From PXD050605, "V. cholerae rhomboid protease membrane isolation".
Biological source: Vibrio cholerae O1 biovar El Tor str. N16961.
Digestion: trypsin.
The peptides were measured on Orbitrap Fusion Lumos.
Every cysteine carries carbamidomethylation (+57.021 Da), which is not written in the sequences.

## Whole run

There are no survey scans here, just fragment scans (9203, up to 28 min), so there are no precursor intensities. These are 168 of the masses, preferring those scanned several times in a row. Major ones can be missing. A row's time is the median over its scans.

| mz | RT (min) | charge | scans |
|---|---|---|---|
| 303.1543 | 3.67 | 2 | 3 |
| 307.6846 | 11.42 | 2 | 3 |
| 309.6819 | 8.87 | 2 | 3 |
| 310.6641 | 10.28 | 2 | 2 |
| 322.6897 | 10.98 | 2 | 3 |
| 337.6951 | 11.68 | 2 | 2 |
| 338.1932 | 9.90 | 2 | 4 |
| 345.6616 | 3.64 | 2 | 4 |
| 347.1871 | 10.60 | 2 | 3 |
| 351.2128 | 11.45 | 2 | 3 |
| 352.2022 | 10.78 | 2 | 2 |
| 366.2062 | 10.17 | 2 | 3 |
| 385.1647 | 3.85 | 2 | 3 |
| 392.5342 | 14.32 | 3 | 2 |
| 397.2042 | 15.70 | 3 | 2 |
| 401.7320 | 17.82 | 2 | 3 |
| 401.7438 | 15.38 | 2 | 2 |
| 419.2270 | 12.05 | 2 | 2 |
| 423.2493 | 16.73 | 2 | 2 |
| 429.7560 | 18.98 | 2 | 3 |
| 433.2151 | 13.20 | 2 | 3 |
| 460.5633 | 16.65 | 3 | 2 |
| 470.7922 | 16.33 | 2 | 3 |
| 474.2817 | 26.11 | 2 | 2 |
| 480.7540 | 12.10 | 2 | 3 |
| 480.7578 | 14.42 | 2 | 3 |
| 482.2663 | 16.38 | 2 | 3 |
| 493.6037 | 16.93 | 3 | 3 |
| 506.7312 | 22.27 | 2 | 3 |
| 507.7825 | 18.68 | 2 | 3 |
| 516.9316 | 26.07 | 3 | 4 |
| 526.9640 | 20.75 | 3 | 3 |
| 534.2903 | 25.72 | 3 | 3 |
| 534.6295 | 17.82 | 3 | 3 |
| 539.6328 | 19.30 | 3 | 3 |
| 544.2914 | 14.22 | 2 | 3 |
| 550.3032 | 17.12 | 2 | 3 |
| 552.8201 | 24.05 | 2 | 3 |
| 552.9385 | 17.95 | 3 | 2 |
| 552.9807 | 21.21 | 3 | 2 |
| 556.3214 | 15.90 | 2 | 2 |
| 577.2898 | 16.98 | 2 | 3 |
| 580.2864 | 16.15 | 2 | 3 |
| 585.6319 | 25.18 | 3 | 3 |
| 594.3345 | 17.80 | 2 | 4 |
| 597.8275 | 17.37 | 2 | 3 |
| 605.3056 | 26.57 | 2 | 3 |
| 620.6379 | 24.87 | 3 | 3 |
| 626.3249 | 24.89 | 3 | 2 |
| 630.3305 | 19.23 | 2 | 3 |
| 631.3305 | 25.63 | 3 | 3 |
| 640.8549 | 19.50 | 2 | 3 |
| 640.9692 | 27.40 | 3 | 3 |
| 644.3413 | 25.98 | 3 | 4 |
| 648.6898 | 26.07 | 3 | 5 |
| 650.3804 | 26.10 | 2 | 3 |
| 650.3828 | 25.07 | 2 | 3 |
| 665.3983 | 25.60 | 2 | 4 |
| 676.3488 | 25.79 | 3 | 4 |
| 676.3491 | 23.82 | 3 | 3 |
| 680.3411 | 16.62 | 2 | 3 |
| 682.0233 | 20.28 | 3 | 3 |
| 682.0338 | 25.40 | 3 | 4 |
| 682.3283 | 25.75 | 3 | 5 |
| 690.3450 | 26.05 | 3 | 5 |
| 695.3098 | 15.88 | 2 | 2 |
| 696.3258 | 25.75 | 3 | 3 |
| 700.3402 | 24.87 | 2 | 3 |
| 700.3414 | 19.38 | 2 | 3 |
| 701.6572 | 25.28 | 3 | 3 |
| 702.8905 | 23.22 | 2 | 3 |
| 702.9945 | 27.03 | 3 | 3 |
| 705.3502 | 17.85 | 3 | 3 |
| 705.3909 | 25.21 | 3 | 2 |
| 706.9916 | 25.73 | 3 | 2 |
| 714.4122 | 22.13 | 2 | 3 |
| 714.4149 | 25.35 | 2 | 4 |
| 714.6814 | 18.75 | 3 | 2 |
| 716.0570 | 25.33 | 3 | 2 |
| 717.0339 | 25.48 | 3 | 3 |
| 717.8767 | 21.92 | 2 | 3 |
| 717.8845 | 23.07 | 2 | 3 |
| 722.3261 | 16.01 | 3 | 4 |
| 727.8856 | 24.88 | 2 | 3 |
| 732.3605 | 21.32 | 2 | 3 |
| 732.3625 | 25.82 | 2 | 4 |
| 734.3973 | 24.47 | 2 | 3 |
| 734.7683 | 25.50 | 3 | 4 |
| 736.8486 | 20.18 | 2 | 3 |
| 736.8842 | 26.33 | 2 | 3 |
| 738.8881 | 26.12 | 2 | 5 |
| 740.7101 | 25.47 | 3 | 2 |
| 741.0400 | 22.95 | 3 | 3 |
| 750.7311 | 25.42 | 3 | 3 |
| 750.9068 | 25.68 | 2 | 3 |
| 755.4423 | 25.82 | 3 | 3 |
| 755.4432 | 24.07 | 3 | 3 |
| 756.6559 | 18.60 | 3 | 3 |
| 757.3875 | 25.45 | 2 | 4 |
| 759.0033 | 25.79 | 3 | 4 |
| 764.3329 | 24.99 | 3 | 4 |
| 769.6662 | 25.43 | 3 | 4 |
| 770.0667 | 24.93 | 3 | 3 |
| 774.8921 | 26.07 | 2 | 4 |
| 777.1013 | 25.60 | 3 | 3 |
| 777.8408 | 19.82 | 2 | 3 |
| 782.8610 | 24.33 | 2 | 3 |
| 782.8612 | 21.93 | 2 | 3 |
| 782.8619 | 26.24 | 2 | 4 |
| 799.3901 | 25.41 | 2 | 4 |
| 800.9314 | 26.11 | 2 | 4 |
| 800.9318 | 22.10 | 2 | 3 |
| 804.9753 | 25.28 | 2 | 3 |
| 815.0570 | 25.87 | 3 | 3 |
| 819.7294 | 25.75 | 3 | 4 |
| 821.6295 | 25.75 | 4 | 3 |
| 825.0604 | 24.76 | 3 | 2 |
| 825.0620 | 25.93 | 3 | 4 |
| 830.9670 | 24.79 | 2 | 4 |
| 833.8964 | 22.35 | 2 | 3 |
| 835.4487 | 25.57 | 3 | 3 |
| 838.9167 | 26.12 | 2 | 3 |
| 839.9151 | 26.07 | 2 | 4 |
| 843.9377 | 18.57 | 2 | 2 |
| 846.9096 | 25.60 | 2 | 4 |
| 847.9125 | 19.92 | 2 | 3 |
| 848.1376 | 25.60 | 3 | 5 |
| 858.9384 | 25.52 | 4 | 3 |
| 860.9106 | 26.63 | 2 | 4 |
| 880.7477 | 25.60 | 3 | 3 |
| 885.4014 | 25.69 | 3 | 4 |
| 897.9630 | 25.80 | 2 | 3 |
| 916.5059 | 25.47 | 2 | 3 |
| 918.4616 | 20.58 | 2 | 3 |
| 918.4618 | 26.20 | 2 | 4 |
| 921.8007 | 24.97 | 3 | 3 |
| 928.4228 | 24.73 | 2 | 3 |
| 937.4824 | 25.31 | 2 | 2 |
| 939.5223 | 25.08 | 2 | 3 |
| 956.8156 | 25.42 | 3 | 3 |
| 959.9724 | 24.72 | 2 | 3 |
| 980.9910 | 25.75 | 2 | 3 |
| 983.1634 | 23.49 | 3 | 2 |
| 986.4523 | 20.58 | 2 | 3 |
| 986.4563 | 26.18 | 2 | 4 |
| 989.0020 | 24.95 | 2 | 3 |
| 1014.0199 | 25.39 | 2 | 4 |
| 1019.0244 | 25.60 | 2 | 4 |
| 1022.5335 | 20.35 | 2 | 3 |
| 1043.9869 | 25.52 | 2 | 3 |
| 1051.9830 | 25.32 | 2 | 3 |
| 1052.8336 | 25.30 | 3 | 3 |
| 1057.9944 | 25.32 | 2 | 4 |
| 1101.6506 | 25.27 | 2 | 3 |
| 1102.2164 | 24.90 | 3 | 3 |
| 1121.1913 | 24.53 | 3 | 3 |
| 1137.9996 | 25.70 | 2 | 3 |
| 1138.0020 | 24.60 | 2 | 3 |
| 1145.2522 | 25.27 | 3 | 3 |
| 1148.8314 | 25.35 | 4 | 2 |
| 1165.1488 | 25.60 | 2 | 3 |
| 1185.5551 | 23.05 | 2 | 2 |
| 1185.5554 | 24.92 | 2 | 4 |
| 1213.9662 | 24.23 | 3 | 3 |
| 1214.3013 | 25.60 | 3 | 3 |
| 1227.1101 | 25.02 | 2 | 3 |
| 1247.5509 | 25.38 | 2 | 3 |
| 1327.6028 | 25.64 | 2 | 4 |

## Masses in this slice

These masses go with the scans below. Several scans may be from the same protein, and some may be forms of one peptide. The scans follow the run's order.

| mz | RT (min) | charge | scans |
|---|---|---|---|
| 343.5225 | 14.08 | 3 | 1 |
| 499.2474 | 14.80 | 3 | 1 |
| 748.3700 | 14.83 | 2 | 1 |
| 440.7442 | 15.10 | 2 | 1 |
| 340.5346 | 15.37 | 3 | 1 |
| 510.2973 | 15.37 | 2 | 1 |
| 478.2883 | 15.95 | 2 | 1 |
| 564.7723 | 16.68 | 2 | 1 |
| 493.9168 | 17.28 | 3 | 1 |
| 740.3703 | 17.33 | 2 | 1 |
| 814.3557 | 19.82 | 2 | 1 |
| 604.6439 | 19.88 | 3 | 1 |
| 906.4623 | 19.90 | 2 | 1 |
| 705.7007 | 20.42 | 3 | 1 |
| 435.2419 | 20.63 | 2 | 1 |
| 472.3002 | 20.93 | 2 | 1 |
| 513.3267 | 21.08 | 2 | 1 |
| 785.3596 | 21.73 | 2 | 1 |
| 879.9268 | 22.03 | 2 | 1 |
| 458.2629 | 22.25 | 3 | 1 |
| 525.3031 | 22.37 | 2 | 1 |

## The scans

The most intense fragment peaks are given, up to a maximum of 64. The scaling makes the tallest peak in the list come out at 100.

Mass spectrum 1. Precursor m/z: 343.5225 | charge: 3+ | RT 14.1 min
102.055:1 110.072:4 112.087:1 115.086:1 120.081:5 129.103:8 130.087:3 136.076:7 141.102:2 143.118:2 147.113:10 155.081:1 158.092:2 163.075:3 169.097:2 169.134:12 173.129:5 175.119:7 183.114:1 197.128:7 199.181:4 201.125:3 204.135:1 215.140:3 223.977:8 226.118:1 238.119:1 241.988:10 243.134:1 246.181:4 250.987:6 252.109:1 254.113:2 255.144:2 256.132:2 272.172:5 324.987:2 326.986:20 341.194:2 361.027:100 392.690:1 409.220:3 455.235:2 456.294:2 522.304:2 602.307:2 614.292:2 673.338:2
Proposed sequence: IIEAFNHGK
Conf.: high
Alternative assignments: none close
Peak labels: y1 147.11; y2 204.14; y3 341.19; y4 455.24; y5 602.31; y6 673.34; y1-H2O 129.10; y1-NH3 130.09; y7-H2O²⁺ 392.69; a2 199.18; E immonium 102.06; H immonium 110.07; F immonium 120.08

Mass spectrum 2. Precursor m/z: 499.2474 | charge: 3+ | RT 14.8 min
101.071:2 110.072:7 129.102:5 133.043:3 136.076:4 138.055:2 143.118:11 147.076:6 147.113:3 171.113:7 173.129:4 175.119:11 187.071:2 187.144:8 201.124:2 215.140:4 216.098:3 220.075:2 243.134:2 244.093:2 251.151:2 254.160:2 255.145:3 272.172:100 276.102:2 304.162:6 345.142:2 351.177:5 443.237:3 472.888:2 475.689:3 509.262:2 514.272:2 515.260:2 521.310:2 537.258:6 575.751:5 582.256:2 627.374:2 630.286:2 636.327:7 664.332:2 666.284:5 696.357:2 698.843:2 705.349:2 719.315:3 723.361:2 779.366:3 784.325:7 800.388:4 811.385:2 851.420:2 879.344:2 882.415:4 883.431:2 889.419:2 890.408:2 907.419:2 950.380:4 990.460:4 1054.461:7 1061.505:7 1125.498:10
Proposed sequence: VAM[Oxidation]QLHGIDAGDPR
Conf.: very high
Alternative assignments: none close
Peak labels: y1 175.12; y2 272.17; y5 515.26; y6 630.29; y8 800.39; y13²⁺ 698.84; b2 171.11; b6 696.36; y2-H2O 254.16; y2-NH3 255.15; a2 143.12; int DA 187.07; int DAG 244.09; int LH 251.15; int M[Oxidation]Q 276.10; Q immonium 101.07; H immonium 110.07

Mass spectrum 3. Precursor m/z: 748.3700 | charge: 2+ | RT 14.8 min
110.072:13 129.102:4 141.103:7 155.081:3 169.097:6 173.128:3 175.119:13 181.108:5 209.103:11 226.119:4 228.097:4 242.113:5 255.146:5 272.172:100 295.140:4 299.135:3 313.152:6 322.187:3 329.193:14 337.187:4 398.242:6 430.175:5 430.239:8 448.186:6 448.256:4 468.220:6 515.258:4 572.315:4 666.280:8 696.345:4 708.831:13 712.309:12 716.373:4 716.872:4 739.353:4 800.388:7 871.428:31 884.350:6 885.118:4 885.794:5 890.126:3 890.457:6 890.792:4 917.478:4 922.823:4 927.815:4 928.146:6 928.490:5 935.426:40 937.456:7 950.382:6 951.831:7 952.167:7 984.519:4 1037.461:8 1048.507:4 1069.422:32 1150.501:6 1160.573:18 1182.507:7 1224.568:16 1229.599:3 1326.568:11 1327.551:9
Same neutral mass as scan 2, in a different charge state and at about the same time. Shared peaks include that scan's b6, y1, y2, y5 and y8.
Proposed sequence: VAM[Oxidation]QLHGIDAGDPR
Conf.: high
Alternative assignments: none close
Peak labels: y1 175.12; y2 272.17; y5 515.26; y8 800.39; y9 937.46; b6 696.35; b12 1224.57; y2-NH3 255.15; y11-H2O 1160.57; precursor-CH4SO²⁺ 716.37; H immonium 110.07; precursor-CH4SO²⁺ isotope 716.87

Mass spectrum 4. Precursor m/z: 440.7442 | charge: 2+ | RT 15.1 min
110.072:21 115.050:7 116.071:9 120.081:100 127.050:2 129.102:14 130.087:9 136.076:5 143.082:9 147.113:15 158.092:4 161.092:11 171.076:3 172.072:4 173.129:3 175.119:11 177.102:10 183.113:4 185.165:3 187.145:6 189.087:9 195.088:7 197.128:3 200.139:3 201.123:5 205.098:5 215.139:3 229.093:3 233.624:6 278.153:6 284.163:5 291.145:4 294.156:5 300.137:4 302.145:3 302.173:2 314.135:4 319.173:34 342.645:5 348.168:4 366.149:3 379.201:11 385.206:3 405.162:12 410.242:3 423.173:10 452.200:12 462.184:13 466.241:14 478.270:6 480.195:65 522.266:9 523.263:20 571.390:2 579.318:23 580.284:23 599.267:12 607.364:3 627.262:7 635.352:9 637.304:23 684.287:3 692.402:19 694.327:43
Proposed sequence: STITVTMK
Conf.: very high
Alternative assignments: none close
Peak labels: y1 147.11; y2 278.15; y3 379.20; y4 478.27; y5 579.32; y6 692.40; b2 189.09; b3 302.17; y1-H2O 129.10; y1-NH3 130.09; b2-H2O 171.08; b3-H2O 284.16; b4-H2O 385.21; a2 161.09
Apparently also in the isolation window: HGGGGGGFGGGGFGSR [z=3] - y1 175.12; b2 195.09; y3 319.17; b6 423.17; y4 466.24; b7 480.20; y5 523.26; y6 580.28; b8 627.26; y7 637.30; b9 684.29; y8 694.33

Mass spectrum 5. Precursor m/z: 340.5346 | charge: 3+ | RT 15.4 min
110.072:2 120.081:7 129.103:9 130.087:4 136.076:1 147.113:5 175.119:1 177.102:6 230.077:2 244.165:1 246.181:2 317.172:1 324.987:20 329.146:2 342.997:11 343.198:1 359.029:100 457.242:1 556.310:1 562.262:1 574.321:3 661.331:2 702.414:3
Proposed sequence: LGFKDNVVK
Conf.: high
Alternative assignments: none close
Peak labels: y1 147.11; y2 246.18; y5 574.32; y6 702.41; y1-H2O 129.10; y1-NH3 130.09; y5-H2O 556.31; y6-NH3²⁺ 343.20; F immonium 120.08

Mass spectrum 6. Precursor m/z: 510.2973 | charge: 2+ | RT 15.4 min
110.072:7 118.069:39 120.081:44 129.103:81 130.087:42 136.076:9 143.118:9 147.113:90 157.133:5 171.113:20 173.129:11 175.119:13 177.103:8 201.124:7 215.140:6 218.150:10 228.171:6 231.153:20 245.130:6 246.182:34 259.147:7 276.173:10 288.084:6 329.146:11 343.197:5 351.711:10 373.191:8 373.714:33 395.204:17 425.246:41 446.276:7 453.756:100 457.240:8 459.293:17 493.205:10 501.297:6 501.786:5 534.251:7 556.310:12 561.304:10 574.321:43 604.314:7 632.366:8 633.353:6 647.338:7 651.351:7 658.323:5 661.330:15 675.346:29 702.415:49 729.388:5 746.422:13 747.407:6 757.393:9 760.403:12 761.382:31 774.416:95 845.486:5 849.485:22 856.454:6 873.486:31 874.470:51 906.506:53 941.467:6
Same neutral mass as scan 5, at another charge and at about the same time. Recurring here: scan 5's y1, y2, y5 and y6.
Proposed sequence: LGFKDNVVK
Conf.: very high
Alternative assignments: none close
Peak labels: y1 147.11; y2 246.18; y4 459.29; y5 574.32; y6 702.42; y6²⁺ 351.71; y7 849.49; y7²⁺ 425.25; y8 906.51; y8²⁺ 453.76; b2 171.11; b4 446.28; b5 561.30; b6 675.35; b7 774.42; b8 873.49; y1-H2O 129.10; y1-NH3 130.09; y2-H2O 228.17; y5-H2O 556.31; y6-NH3²⁺ 343.20; b6-NH3 658.32; b7-NH3 757.39; b8-NH3 856.45; a2 143.12; a7 746.42; a8 845.49; precursor-H2O²⁺ 501.30; precursor-NH3²⁺ 501.79; int FK 276.17; int DNV 329.15; int KDNV 457.24; F immonium 120.08

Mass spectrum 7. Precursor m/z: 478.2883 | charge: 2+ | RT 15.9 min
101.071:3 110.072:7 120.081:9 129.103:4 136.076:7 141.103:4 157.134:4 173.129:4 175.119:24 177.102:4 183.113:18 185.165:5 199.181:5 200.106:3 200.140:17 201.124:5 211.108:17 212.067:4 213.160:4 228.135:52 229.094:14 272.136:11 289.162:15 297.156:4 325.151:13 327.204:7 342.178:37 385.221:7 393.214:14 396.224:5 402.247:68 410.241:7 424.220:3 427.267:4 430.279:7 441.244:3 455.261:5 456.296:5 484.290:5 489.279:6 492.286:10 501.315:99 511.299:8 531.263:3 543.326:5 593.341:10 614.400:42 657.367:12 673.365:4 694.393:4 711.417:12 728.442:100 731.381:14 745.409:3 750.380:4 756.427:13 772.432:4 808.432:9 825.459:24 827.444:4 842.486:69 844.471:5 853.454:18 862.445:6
Proposed sequence: INNLVINR
Conf.: very high
Alternative assignments: none close
Peak labels: y1 175.12; y2 289.16; y3 402.25; y4 501.32; y5 614.40; y6 728.44; y7 842.49; b2 228.14; b3 342.18; b4 455.26; y2-NH3 272.14; y3-NH3 385.22; y4-NH3 484.29; y6-NH3 711.42; y7-NH3 825.46; b2-NH3 211.11; b3-NH3 325.15; a2 200.14; a4 427.27; int LV-CO 185.17; int LV 213.16; int NN 229.09; int NLV 327.20; int NNLV 441.24

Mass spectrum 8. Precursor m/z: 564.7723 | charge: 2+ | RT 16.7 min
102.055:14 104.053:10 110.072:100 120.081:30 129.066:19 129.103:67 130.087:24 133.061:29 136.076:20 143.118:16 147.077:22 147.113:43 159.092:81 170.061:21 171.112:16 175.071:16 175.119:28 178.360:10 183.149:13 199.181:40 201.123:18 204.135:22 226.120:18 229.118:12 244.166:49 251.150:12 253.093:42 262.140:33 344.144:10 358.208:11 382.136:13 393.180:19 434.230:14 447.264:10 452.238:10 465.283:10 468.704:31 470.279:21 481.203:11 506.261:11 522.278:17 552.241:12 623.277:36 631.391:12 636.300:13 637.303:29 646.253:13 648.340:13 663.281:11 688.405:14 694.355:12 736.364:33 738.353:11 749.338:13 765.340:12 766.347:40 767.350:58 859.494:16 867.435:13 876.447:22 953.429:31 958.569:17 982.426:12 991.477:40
Proposed sequence: HDEVAALMDK
Conf.: very high
Alternative assignments: none close
Peak labels: y1 147.11; y2 262.14; y3 393.18; y4 506.26; y6 648.34; y8 876.45; y9 991.48; b2 253.09; b3 382.14; b4 481.20; b5 552.24; b6 623.28; b7 736.36; b9 982.43; y1-H2O 129.10; y1-NH3 130.09; int DEV 344.14; E immonium 102.06; M immonium 104.05; H immonium 110.07

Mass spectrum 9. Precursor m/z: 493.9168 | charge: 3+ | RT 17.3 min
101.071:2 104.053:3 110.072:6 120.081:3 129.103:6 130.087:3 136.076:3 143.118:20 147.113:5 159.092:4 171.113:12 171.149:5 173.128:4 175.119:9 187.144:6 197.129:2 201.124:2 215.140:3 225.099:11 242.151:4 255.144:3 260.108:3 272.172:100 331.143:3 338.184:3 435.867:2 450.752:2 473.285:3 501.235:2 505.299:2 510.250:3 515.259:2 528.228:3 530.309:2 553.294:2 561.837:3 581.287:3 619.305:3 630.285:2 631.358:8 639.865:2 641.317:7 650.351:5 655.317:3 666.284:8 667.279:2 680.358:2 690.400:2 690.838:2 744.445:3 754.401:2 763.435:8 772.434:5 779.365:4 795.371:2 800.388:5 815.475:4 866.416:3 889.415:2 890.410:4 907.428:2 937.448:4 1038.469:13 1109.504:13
Relative to scan 2, the neutral mass is about 15.99 Da lighter. Shared peaks include scan 2's b2, y1, y2, y5, y6 and y8. Shifted by that mass, divided by the ion's charge: scan 2's b6 to 680.36, y13²⁺ to 690.84.
Proposed sequence: VAMQLHGIDAGDPR
Conf.: very high
Alternative assignments: none close
Peak labels: y1 175.12; y2 272.17; y5 515.26; y6 630.29; y8 800.39; y9 937.45; y12²⁺ 655.32; y13²⁺ 690.84; b2 171.11; b6 680.36; y2-NH3 255.14; y11-NH3²⁺ 581.29; b10-NH3²⁺ 510.25; a2 143.12; int QL 242.15; int MQ 260.11; int AMQ 331.14; Q immonium 101.07; M immonium 104.05; H immonium 110.07

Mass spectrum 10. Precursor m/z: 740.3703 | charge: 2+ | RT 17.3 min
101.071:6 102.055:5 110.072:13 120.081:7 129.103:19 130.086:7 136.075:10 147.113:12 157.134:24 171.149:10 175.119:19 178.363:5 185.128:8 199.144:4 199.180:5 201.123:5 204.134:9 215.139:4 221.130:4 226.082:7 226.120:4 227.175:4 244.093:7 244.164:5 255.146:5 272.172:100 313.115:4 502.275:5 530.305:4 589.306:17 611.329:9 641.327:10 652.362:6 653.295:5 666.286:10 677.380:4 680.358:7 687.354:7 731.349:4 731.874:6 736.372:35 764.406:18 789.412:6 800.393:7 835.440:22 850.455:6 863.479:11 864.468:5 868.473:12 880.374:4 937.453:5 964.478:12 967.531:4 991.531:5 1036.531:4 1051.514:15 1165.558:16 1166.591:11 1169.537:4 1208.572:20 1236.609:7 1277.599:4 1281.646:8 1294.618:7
Proposed sequence: AIENSEVFSAQAGR as its M+1 isotope
Conf.: high
Alternative assignments: none close
Peak labels: y1 175.12; y5 502.28; y6 589.31; y7 736.37; y8 835.44; y9 964.48; y10 1051.51; y11 1165.56; b2 185.13; a2 157.13; precursor-NH3²⁺ 731.35; Q immonium 101.07; E immonium 102.06; F immonium 120.08

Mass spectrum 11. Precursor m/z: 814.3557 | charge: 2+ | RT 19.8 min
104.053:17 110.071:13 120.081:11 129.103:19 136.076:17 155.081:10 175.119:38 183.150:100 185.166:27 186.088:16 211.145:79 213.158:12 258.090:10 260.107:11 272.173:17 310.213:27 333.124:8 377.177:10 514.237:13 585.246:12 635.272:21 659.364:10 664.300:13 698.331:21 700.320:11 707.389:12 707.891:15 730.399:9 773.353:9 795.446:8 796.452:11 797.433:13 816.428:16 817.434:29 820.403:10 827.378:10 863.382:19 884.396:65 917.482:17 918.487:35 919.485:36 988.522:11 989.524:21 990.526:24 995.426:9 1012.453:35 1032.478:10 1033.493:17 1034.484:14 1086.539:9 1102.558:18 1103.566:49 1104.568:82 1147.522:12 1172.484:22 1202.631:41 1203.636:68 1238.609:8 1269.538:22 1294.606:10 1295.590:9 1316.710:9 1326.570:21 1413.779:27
Proposed sequence: LGMGPCQGELCSYR
Conf.: very high
Alternative assignments: none close
Peak labels: y1 175.12; y4 585.25; y5 698.33; y6 827.38; y7 884.40; y8 1012.45; y9 1172.48; y10 1269.54; y10²⁺ 635.27; y11 1326.57; y8-NH3 995.43; M immonium 104.05; Y immonium 136.08

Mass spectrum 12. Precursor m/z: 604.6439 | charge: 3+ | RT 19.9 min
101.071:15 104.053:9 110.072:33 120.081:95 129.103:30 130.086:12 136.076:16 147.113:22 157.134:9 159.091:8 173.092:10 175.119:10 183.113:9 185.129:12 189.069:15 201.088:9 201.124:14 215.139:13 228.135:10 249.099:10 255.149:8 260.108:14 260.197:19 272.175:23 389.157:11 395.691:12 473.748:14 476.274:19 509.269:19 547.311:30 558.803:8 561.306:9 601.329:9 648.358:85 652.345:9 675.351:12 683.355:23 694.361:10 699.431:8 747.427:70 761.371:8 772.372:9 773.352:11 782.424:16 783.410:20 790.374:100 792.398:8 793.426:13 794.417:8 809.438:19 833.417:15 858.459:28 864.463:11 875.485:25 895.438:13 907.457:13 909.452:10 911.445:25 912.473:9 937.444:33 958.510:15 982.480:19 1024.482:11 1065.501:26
Proposed sequence: KPYTANDFQVTASELK
Conf.: very high
Alternative assignments: none close
Peak labels: y1 147.11; y2 260.20; y4 476.27; y5 547.31; y6 648.36; y7 747.43; y8 875.49; b5 561.31; b6 675.35; b7 790.37; b7²⁺ 395.69; b8 937.44; b9 1065.50; b15²⁺ 833.42; y1-H2O 129.10; y1-NH3 130.09; y8-NH3 858.46; b7-NH3 773.35; a8 909.45; int TA 173.09; int VT-H2O 183.11; int VT 201.12; int QV 228.14; Q immonium 101.07; F immonium 120.08; Y immonium 136.08

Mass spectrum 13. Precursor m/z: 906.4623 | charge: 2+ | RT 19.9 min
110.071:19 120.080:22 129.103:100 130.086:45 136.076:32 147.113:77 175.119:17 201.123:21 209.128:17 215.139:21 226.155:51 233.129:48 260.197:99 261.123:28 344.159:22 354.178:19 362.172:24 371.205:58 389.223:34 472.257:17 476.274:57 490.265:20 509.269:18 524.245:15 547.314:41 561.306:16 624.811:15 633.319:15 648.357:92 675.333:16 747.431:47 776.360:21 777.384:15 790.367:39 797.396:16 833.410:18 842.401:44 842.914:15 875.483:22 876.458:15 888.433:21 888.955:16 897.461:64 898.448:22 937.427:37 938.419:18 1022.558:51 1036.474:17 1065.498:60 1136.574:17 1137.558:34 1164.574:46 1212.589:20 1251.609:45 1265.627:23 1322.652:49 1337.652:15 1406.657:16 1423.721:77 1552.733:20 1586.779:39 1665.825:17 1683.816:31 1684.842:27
The same neutral mass as scan 12, at another charge and at about the same time. Shared peaks include scan 12's b15²⁺, y1, y2, y4, y5, y6, y7 and y8.
Proposed sequence: KPYTANDFQVTASELK
Conf.: very high
Alternative assignments: none close
Peak labels: y1 147.11; y2 260.20; y4 476.27; y5 547.31; y6 648.36; y7 747.43; y8 875.48; y9 1022.56; y10 1137.56; y11 1251.61; y12 1322.65; y13 1423.72; y14 1586.78; y15 1683.82; y15²⁺ 842.40; b2 226.16; b3 389.22; b4 490.27; b5 561.31; b6 675.33; b7 790.37; b8 937.43; b9 1065.50; b10 1164.57; b11 1265.63; b11²⁺ 633.32; b14 1552.73; b15 1665.83; b15²⁺ 833.41; y1-H2O 129.10; y1-NH3 130.09; b2-NH3 209.13; b3-H2O 371.21; b4-H2O 472.26; b9-H2O²⁺ 524.25; b13-NH3 1406.66; a10 1136.57; precursor-H2O²⁺ 897.46; int VT 201.12; int PY-CO 233.13; int PY 261.12; int PYT-H2O 344.16; int PYT 362.17; F immonium 120.08; Y immonium 136.08

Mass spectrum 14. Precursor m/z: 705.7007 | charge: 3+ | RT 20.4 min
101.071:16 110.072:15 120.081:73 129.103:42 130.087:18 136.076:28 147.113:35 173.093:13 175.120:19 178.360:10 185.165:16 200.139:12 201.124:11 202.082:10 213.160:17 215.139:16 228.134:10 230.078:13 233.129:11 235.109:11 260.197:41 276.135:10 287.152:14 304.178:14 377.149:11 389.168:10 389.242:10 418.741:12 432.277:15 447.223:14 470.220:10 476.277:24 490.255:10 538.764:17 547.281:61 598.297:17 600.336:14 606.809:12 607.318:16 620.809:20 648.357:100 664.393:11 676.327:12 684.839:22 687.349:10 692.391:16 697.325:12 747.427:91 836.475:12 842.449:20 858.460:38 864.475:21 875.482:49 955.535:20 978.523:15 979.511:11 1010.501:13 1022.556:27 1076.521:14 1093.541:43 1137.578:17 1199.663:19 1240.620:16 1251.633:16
Compared with scan 13, the neutral mass is about 303.17 Da heavier. Shared peaks include that scan's y2, y4, y6, y7, y8, y9, y10 and y11. Moved by the same mass: scan 13's b3 to 692.39 (b5 here), b5 to 864.48 (b7 here), b6 to 978.52 (b8 here), b7 to 1093.54 (b9 here), b8 to 1240.62 (b10 here).
Proposed sequence: FRKPYTANDFQVTASELK
Conf.: very high
Alternative assignments: none close
Peak labels: y1 147.11; y2 260.20; y3 389.24; y4 476.28; y6 648.36; y7 747.43; y8 875.48; y9 1022.56; y10 1137.58; y11 1251.63; b2 304.18; b3 432.28; b5 692.39; b7 864.48; b8 978.52; b9 1093.54; b9²⁺ 547.28; b10 1240.62; b10²⁺ 620.81; b11²⁺ 684.84; y1-H2O 129.10; y1-NH3 130.09; y8-NH3 858.46; b2-NH3 287.15; b9-NH3 1076.52; b9-NH3²⁺ 538.76; b11-NH3²⁺ 676.33; a5 664.39; a7 836.48; int TA 173.09; int QV-CO 200.14; int VT 201.12; int ND-CO 202.08; int QV 228.13; int ND 230.08; int FQ 276.14; int NDF 377.15; int TASE 389.17; Q immonium 101.07; F immonium 120.08; Y immonium 136.08

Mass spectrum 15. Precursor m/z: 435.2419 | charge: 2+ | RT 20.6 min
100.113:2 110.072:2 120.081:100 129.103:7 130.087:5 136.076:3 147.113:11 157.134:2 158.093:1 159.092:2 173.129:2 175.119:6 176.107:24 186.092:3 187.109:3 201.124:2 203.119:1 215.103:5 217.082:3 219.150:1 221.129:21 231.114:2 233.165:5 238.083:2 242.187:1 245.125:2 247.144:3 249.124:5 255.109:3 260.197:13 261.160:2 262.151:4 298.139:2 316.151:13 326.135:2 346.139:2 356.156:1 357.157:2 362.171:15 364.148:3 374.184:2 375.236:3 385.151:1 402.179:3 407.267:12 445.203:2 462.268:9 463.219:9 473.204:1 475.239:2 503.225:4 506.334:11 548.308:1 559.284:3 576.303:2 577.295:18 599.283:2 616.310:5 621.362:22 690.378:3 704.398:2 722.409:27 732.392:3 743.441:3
Proposed sequence: FTDVFIK
Conf.: very high
Alternative assignments: none close
Peak labels: y1 147.11; y2 260.20; y3 407.27; y4 506.33; y5 621.36; y6 722.41; b2 249.12; b3 364.15; b4 463.22; y1-H2O 129.10; y1-NH3 130.09; y2-H2O 242.19; y6-H2O 704.40; b2-H2O 231.11; b3-H2O 346.14; a2 221.13; int DV-CO 187.11; int DV 215.10; int TD 217.08; int VF-CO 219.15; int FI-CO 233.17; int VF 247.14; int FI 261.16; int TDV-H2O 298.14; int TDV 316.15; int DVF 362.17; F immonium 120.08

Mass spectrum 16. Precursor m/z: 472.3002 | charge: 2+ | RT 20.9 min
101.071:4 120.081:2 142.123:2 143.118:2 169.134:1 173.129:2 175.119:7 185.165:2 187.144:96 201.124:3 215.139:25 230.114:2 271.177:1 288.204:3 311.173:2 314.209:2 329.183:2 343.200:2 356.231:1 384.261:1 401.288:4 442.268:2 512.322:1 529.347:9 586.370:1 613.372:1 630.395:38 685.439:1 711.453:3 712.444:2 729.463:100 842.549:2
Proposed sequence: TIVTQLIR
Conf.: very high
Alternative assignments: none close
Peak labels: y1 175.12; y2 288.20; y3 401.29; y4 529.35; y5 630.40; y6 729.46; y7 842.55; b2 215.14; b3 314.21; y2-NH3 271.18; y3-NH3 384.26; y4-NH3 512.32; y5-NH3 613.37; y6-H2O 711.45; y6-NH3 712.44; y6-H2O²⁺ 356.23; a2 187.14; int VT-CO 173.13; int VT 201.12; int TQ 230.11; int VTQ-H2O 311.17; int VTQ 329.18; int TQL 343.20; int IVTQ 442.27; Q immonium 101.07

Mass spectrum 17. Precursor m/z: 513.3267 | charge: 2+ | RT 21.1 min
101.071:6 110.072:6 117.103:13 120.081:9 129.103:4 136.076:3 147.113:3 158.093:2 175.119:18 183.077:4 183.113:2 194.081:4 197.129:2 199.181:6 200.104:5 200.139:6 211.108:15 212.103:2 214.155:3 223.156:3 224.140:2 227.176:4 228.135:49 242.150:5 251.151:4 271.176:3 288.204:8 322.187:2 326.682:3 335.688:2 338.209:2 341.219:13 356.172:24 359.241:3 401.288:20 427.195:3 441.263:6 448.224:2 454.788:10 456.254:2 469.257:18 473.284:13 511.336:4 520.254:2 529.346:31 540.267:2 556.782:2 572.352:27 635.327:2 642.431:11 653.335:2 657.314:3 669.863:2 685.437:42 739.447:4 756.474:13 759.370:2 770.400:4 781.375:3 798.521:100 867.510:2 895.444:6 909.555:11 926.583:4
Proposed sequence: VQLLVNAIR
Conf.: very high
Alternative assignments: none close
Peak labels: y1 175.12; y2 288.20; y3 359.24; y4 473.28; y5 572.35; y6 685.44; y7 798.52; y8 926.58; b2 228.14; b3 341.22; y1-NH3 158.09; y2-NH3 271.18; y4-NH3 456.25; y8-NH3 909.56; b2-NH3 211.11; a2 200.14; int LL-CO 199.18; int QL-CO 214.16; int LL 227.18; int QL 242.15; Q immonium 101.07

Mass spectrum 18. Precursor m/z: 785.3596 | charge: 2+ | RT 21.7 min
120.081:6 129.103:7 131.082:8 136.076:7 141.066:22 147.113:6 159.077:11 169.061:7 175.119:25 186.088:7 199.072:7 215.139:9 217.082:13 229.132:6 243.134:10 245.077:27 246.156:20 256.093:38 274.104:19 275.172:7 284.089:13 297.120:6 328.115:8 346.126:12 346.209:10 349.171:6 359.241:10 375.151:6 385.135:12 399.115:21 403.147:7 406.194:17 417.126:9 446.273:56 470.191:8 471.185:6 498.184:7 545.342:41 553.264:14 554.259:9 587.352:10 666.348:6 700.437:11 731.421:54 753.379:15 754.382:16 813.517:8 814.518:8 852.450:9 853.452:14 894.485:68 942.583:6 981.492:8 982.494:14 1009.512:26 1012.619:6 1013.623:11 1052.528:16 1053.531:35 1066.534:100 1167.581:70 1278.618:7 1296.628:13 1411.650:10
Proposed sequence: GTDETGDYWVSIAR
Conf.: very high
Alternative assignments: none close
Peak labels: y1 175.12; y2 246.16; y3 359.24; y4 446.27; y5 545.34; y6 731.42; y7 894.49; y8 1009.51; y9 1066.53; y10 1167.58; y11 1296.63; y12 1411.65; b2 159.08; b3 274.10; b4 403.15; y2-NH3 229.13; y11-H2O 1278.62; b2-H2O 141.07; b3-H2O 256.09; b4-H2O 385.14; a2 131.08; a4 375.15; int TD-H2O 199.07; int TD 217.08; int DE 245.08; int TDE-H2O 328.12; int TDE 346.13; Y immonium 136.08

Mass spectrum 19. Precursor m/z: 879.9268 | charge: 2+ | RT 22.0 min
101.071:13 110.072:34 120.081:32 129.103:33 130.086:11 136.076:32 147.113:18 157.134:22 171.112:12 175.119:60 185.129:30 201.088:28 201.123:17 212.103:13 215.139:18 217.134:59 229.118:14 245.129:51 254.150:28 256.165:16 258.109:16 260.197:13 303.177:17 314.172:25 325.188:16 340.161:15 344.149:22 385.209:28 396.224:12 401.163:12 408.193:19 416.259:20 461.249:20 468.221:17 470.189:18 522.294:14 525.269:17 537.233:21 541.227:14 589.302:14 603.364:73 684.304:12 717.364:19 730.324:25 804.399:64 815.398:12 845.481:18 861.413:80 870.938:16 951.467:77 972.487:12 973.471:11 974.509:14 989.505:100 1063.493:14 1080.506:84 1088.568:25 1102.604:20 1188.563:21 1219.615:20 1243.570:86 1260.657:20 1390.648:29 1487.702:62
Proposed sequence: GTLPFYEFSQQSAQR
Conf.: very high
Alternative assignments: none close
Peak labels: y1 175.12; y2 303.18; y4 461.25; y5 589.30; y6 717.36; y7 804.40; y8 951.47; y9 1080.51; y10 1243.57; y11 1390.65; y12 1487.70; y9-NH3 1063.49; b3-H2O 254.15; int PFY 408.19; int PFYE 537.23; int PFYEF 684.30; Q immonium 101.07; F immonium 120.08; Y immonium 136.08

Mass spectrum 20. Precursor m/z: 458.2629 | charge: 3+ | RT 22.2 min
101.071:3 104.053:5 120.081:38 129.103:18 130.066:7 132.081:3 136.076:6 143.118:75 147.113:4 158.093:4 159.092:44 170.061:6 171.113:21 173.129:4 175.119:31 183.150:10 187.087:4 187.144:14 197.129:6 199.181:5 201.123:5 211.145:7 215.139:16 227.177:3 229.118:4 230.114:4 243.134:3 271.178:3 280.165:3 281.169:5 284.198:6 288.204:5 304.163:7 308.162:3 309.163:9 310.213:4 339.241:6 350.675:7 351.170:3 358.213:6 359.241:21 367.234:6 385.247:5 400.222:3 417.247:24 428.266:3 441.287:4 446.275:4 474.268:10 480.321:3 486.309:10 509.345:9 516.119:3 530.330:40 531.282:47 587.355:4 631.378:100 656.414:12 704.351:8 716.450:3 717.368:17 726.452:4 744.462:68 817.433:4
Proposed sequence: GIKPIFWGDALR
Conf.: very high
Alternative assignments: none close
Peak labels: y1 175.12; y2 288.20; y3 359.24; y4 474.27; y6 717.37; b2 171.11; b5 509.35; b6 656.41; y1-NH3 158.09; y2-NH3 271.18; y6-NH3²⁺ 350.68; a2 143.12; int PI-CO 183.15; int PI 211.15; int IKP 339.24; int PIF 358.21; int KPIF 486.31; F immonium 120.08; W immonium 159.09

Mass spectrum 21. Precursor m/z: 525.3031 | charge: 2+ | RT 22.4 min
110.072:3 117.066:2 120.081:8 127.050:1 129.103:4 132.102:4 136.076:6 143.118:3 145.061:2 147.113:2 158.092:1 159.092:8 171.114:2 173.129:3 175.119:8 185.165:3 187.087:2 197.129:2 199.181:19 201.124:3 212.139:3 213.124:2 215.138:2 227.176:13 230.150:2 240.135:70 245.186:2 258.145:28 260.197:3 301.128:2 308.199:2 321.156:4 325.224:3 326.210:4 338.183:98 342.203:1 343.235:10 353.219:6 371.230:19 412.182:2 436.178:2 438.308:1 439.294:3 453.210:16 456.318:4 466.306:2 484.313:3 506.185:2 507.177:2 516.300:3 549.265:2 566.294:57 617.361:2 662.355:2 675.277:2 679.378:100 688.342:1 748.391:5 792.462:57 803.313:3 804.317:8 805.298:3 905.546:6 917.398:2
Proposed sequence: GSLLILDYR
Conf.: very high
Alternative assignments: none close
Peak labels: y1 175.12; y2 338.18; y3 453.21; y4 566.29; y5 679.38; y6 792.46; y7 905.55; b2 145.06; b3 258.15; b4 371.23; b5 484.31; y1-NH3 158.09; y2-NH3 321.16; y4-NH3 549.27; y5-NH3 662.36; b2-H2O 127.05; b3-H2O 240.14; b4-H2O 353.22; b5-H2O 466.31; a2 117.07; a3 230.15; a4 343.24; a5 456.32; precursor-H2O²⁺ 516.30; int SL-CO 173.13; int LL-CO 199.18; int SL 201.12; int LL 227.18; int ILD 342.20; Y immonium 136.08

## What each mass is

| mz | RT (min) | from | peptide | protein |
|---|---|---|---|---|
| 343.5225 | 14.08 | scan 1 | IIEAFNHGK | N-acetylneuraminate lyase, putative (Q9KR67) |
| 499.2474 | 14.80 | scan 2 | VAM[Oxidation]QLHGIDAGDPR | N-acetylneuraminate lyase, putative (Q9KR67) |
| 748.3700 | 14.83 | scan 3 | VAM[Oxidation]QLHGIDAGDPR | N-acetylneuraminate lyase, putative (Q9KR67) |
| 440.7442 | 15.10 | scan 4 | STITVTMK | Multidrug resistance protein, putative (Q9KVI2) |
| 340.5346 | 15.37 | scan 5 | LGFKDNVVK | Uncharacterized protein (Q9KMJ9) |
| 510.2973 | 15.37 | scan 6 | LGFKDNVVK | Uncharacterized protein (Q9KMJ9) |
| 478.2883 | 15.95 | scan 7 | INNLVINR | glpA |
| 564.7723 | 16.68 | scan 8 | HDEVAALMDK | N-acetylneuraminate lyase, putative (Q9KR67) |
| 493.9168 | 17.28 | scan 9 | VAMQLHGIDAGDPR | N-acetylneuraminate lyase, putative (Q9KR67) |
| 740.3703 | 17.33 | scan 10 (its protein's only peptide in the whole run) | AIENSEVFSAQAGR as its M+1 isotope | Transporter, AcrB/D/F family (Q9KR85) (rests on one peptide) |
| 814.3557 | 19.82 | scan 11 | LGMGPCQGELCSYR | glpA |
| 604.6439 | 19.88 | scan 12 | KPYTANDFQVTASELK | Uncharacterized protein (Q9KMJ9) |
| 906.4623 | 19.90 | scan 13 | KPYTANDFQVTASELK | Uncharacterized protein (Q9KMJ9) |
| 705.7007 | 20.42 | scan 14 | FRKPYTANDFQVTASELK | Uncharacterized protein (Q9KMJ9) |
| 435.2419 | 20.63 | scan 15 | FTDVFIK | Multidrug resistance protein, putative (Q9KVI2) |
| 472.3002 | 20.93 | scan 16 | TIVTQLIR | glpA |
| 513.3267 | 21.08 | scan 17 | VQLLVNAIR | Uncharacterized protein (Q9KMJ9) |
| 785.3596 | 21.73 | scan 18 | GTDETGDYWVSIAR | Uncharacterized protein (Q9KMJ9) |
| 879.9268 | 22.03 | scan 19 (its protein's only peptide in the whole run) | GTLPFYEFSQQSAQR | VC_2039 (rests on one peptide) |
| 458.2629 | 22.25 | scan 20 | GIKPIFWGDALR | glpA |
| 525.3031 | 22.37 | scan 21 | GSLLILDYR | glpA |

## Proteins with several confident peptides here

- Scans 1, 2, 3, 8 and 9: 3 peptides of N-acetylneuraminate lyase, putative (VC_1776, Q9KR67). These scans cover residues 222-240 and 259-272 of its 298 residues.
- Scans 4 and 15: 2 peptides of Multidrug resistance protein, putative (VC_0164, Q9KVI2). These scans cover residues 3-9 and 89-96 of its 1036 residues.
- Scans 5, 6, 12, 13, 14, 17 and 18: 5 peptides of Uncharacterized protein (VC_A0344, Q9KMJ9). These scans cover residues 8-34, 53-61 and 107-120 of its 141 residues.
- Scans 7, 11, 16, 20 and 21: 5 peptides of glycerol-3-phosphate dehydrogenase (glpA, A0A0H3AEQ9). These scans cover residues 172-179, 231-247, 464-477 and 507-518 of its 547 residues.